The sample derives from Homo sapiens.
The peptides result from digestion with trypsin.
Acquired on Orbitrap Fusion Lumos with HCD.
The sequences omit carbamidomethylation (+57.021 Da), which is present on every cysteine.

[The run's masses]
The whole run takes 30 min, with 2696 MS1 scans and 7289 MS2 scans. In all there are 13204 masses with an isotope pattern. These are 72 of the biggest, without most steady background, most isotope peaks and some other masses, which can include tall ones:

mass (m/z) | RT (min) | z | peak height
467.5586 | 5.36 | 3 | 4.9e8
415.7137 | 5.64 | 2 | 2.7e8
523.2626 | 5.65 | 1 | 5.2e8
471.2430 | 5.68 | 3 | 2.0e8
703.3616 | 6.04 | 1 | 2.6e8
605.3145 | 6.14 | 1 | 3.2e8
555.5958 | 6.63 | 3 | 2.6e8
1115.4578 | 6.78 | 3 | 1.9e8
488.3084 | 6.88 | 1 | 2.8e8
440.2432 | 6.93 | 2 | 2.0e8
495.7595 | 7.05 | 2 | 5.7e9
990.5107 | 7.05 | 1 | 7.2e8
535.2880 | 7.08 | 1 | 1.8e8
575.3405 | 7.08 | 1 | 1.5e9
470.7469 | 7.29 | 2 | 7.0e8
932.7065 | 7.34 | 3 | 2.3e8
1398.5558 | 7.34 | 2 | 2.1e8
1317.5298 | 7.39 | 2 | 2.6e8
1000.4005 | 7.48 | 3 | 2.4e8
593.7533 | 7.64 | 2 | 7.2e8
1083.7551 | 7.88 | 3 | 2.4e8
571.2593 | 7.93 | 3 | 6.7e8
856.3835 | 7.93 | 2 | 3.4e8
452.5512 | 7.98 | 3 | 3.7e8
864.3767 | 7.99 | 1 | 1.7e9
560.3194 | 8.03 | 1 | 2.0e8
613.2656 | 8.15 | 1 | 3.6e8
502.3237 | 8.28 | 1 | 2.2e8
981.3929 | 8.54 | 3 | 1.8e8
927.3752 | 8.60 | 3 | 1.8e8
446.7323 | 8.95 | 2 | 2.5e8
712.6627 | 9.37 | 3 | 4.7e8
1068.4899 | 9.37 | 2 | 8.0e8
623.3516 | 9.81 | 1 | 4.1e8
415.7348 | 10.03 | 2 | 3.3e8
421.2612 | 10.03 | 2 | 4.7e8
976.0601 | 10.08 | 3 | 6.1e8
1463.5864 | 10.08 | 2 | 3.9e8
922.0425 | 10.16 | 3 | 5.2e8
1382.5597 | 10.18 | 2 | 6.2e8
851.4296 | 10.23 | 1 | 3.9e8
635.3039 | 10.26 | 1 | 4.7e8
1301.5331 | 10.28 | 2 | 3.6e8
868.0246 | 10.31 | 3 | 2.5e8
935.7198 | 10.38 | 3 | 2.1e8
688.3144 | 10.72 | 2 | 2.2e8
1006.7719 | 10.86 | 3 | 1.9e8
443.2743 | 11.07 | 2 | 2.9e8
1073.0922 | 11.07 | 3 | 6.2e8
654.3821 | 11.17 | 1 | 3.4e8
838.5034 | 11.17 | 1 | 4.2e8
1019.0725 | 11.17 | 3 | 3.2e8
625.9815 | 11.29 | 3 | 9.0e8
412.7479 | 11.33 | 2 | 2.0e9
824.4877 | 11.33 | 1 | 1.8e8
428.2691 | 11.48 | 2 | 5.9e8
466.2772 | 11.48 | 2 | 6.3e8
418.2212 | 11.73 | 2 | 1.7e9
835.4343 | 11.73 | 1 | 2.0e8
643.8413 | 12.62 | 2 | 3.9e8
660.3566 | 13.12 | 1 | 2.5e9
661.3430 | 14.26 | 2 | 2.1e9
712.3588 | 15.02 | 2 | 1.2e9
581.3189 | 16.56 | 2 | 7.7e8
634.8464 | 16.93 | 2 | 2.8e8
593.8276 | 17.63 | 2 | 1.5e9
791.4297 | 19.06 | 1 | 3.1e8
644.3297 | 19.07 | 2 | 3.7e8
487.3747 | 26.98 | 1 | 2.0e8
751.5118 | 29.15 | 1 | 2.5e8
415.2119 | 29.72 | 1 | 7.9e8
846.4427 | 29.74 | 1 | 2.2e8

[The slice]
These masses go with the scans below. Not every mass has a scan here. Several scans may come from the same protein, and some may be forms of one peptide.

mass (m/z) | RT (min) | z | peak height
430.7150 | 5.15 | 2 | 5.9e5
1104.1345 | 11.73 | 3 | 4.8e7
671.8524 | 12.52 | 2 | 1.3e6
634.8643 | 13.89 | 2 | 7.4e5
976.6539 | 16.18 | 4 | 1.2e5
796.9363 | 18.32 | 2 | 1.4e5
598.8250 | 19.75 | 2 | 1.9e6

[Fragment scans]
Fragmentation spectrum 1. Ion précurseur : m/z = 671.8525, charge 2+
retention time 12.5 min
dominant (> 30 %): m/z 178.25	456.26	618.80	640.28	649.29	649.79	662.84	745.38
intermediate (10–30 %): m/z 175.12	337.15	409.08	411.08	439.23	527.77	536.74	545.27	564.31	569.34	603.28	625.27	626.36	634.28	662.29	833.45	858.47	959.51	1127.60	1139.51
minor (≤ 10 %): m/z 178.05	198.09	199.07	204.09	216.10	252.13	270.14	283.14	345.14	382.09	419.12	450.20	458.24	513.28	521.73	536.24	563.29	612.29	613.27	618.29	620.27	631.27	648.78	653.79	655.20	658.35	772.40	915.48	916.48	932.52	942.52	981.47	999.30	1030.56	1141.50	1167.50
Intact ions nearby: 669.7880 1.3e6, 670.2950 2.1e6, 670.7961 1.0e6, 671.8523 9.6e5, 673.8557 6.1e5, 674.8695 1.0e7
Possible peptides:
* QSPATLSLSPGER (almost certain)
Peak assignments: 175.12 [y1]; 198.09 [b2-18]; 199.07 [b2-17]; 216.10 [b2]; 252.13 [int. PAT-18]; 270.14 [int. PAT]; 458.24 [y4]; 545.27 [y5]; 564.31 [y11^2]; 658.35 [y6]; 662.84 [precursor-18^2]; 745.38 [y7]; 858.47 [y8]; 959.51 [y9]; 1030.56 [y10]; 1127.60 [y11]

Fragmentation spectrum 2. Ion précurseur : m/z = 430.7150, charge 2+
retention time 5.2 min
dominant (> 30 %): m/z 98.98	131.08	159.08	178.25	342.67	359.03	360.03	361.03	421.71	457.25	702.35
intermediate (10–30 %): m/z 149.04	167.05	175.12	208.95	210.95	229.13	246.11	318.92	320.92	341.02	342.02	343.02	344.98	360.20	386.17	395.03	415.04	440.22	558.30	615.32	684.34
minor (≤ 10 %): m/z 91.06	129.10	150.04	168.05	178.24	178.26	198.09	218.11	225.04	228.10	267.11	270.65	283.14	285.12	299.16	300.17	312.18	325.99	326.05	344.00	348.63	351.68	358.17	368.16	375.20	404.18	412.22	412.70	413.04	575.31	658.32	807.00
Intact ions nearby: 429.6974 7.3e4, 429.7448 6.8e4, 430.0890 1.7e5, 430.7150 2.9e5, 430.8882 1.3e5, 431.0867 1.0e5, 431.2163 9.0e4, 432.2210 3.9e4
Possible peptides:
* SASGTPGQR (almost certain)
Peak assignments: 131.08 [a2]; 159.08 [b2]; 175.12 [y1]; 218.11 [a3]; 228.10 [b3-18]; 229.13 [y4^2]; 246.11 [b3]; 270.65 [y5-18^2]; 283.14 [int. PGQ]; 285.12 [b4-18]; 299.16 [y6-18^2]; 342.67 [y7-18^2]; 351.68 [y7^2]; 360.20 [y3]; 386.17 [b5-18]; 404.18 [b5]; 421.71 [precursor-18^2]; 440.22 [y4-17]; 457.25 [y4]; 558.30 [y5]; 615.32 [y6]; 684.34 [y7-18]; 702.35 [y7]

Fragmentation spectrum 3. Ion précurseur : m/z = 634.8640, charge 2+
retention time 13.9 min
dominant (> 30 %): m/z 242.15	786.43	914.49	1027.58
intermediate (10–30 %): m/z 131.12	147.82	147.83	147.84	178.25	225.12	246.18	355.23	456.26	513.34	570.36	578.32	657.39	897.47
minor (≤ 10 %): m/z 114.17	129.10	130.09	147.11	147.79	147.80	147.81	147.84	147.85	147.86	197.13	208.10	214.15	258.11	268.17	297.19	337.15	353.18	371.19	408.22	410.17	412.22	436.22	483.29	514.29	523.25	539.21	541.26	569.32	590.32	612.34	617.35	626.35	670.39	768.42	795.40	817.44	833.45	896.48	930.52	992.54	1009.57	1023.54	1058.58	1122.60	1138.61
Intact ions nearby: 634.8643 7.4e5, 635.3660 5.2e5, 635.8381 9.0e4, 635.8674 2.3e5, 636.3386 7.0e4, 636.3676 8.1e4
Possible peptides:
* LQLQESGPGLVK (almost certain)
Peak assignments: 129.10 [y1-18]; 130.09 [y1-17]; 147.11 [y1]; 214.15 [a2]; 225.12 [b2-17]; 242.15 [b2]; 246.18 [y2]; 258.11 [int. QE]; 268.17 [int. PGL]; 353.18 [int. LQE-18]; 355.23 [b3]; 371.19 [int. LQE]; 483.29 [b4]; 513.34 [y5]; 514.29 [y10^2]; 569.32 [y11-18^2]; 570.36 [y6]; 578.32 [y11^2]; 612.34 [b5]; 626.35 [precursor-17^2]; 657.39 [y7]; 768.42 [y8-18]; 786.43 [y8]; 896.48 [y9-18]; 897.47 [y9-17]; 914.49 [y9]; 1009.57 [y10-18]; 1023.54 [b10]; 1027.58 [y10]; 1138.61 [y11-17]

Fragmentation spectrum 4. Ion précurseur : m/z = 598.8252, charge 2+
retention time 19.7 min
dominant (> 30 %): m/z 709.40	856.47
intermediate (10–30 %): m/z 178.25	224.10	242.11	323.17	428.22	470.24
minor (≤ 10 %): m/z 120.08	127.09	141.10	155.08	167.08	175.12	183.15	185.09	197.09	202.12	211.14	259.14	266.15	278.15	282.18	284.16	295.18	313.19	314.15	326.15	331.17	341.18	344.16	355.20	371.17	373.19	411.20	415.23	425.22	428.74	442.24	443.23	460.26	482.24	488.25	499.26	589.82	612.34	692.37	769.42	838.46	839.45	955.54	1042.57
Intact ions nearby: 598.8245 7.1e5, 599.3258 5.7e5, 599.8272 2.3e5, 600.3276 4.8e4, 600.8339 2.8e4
Possible peptides: unidentified

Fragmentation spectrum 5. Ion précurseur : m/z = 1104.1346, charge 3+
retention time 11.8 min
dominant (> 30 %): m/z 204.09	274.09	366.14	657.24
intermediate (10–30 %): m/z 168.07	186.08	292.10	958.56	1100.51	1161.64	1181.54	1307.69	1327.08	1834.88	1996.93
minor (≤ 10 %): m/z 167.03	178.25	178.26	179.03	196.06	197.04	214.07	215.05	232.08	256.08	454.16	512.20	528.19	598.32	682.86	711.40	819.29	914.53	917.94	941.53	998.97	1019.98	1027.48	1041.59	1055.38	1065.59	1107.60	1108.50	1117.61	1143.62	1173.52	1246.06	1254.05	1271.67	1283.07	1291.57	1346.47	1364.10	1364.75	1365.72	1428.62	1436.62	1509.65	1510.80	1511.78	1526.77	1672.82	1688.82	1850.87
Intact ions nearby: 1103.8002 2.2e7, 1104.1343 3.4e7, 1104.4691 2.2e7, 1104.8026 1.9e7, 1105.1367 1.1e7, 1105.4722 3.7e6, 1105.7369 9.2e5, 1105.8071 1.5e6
Possible peptides:
* TPLTAN[Glycan:HexNAc4Hex5Fuc1NeuAc2]ITK as its M+1 isotope (highly likely)
Peak assignments: 168.07 [HexNAc-2H2O]; 186.08 [HexNAc-H2O]; 204.09 [HexNAc]; 274.09 [NeuAc-H2O]; 292.10 [NeuAc]; 366.14 [HexHexNAc]; 512.20 [HexHexNAcFuc]; 528.19 [Hex2HexNAc]; 598.32 [b6]; 657.24 [HexHexNAcNeuAc]; 682.86 [Y2^2]; 711.40 [b7]; 958.56 [Y0]; 1161.64 [Y1]; 1307.69 [Y1+Fuc]; 1510.80 [Y2+Fuc]; 1526.77 [Y3]; 1688.82 [Y4]; 1850.87 [Y5]

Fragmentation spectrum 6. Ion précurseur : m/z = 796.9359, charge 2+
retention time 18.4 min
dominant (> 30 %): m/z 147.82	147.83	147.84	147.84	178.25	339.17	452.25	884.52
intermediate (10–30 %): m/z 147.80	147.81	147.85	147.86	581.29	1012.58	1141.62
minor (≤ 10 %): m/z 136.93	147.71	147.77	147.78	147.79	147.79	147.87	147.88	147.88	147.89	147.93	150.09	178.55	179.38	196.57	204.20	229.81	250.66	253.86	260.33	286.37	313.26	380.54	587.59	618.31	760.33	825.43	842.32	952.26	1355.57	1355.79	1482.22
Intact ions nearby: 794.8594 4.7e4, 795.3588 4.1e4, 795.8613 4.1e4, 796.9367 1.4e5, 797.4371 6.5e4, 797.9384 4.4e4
Possible peptides:
* RCVKVLAGQEYAAK (about even)
Peak assignments: 452.25 [y4]; 581.29 [y5]; 884.52 [b8]; 1012.58 [b9]; 1141.62 [b10]

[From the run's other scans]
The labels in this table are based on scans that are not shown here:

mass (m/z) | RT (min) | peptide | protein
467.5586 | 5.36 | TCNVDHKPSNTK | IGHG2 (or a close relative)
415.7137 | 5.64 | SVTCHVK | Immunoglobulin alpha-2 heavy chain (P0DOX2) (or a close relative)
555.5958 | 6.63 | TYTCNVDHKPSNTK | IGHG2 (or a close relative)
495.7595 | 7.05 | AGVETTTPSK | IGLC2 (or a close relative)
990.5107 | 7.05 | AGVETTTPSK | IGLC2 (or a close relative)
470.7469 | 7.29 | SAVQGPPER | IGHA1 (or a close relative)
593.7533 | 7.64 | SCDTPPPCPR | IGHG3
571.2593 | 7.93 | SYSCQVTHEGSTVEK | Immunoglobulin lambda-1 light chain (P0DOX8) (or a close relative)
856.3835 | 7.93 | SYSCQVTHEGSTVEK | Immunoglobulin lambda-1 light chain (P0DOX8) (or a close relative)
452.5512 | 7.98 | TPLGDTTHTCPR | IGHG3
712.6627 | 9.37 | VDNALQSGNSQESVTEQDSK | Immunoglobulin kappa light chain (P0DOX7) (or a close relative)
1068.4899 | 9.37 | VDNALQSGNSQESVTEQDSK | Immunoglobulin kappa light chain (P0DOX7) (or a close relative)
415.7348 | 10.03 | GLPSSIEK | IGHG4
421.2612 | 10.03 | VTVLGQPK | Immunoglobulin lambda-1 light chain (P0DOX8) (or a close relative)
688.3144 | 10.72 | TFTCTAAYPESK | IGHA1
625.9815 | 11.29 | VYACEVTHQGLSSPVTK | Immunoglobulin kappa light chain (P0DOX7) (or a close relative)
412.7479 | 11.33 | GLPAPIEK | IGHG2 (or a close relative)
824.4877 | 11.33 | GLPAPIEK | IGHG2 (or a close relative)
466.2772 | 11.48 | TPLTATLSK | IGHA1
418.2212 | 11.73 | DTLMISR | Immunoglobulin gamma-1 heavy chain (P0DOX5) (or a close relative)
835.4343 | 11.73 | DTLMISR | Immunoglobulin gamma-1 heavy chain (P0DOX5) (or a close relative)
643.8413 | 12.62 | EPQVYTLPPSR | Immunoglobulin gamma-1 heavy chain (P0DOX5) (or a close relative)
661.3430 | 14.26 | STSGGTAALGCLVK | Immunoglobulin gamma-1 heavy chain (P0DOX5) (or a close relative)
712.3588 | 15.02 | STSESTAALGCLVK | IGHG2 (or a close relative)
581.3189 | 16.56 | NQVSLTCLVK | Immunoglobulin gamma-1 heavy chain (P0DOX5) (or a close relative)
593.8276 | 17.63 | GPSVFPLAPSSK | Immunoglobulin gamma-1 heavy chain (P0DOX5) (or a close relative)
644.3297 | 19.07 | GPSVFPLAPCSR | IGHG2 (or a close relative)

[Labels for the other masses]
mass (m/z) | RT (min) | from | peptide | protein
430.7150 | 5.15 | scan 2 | SASGTPGQR | IGLV1-47 (or a close relative)
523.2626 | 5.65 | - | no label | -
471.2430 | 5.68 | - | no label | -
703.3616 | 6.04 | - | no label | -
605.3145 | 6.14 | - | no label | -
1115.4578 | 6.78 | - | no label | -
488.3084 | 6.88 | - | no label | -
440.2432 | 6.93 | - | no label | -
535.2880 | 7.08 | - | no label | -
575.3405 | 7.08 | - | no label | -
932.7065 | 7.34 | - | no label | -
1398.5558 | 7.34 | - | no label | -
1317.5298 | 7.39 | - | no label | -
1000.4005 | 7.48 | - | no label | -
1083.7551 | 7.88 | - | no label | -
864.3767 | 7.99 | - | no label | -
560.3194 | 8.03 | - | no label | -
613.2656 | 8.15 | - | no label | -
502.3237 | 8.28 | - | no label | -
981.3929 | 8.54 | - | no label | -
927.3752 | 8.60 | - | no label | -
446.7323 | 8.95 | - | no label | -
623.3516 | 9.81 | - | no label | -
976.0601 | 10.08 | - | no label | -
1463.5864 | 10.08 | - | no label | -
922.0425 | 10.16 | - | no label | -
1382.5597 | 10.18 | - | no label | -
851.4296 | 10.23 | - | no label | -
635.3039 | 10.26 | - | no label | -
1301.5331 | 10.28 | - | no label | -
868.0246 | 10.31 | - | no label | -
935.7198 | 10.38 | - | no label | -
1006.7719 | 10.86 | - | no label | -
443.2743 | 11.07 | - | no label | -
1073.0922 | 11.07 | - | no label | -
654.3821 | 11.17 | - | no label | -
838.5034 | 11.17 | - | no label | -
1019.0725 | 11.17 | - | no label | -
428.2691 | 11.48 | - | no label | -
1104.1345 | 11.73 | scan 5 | TPLTAN[Glycan:HexNAc4Hex5Fuc1NeuAc2]ITK as its M+1 isotope | Immunoglobulin alpha-2 heavy chain (P0DOX2) (or a close relative)
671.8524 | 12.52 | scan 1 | QSPATLSLSPGER | IGKV3D-20 (or a close relative)
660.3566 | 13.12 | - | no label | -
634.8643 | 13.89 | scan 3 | LQLQESGPGLVK | Immunoglobulin delta heavy chain (P0DOX3) (or a close relative)
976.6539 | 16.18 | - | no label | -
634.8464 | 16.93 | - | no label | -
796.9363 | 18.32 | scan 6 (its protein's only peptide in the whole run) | RCVKVLAGQEYAAK (uncertain) | CAMK2A, if the peptide is right (rests on one peptide)
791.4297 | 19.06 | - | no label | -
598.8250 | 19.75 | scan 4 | no label | -
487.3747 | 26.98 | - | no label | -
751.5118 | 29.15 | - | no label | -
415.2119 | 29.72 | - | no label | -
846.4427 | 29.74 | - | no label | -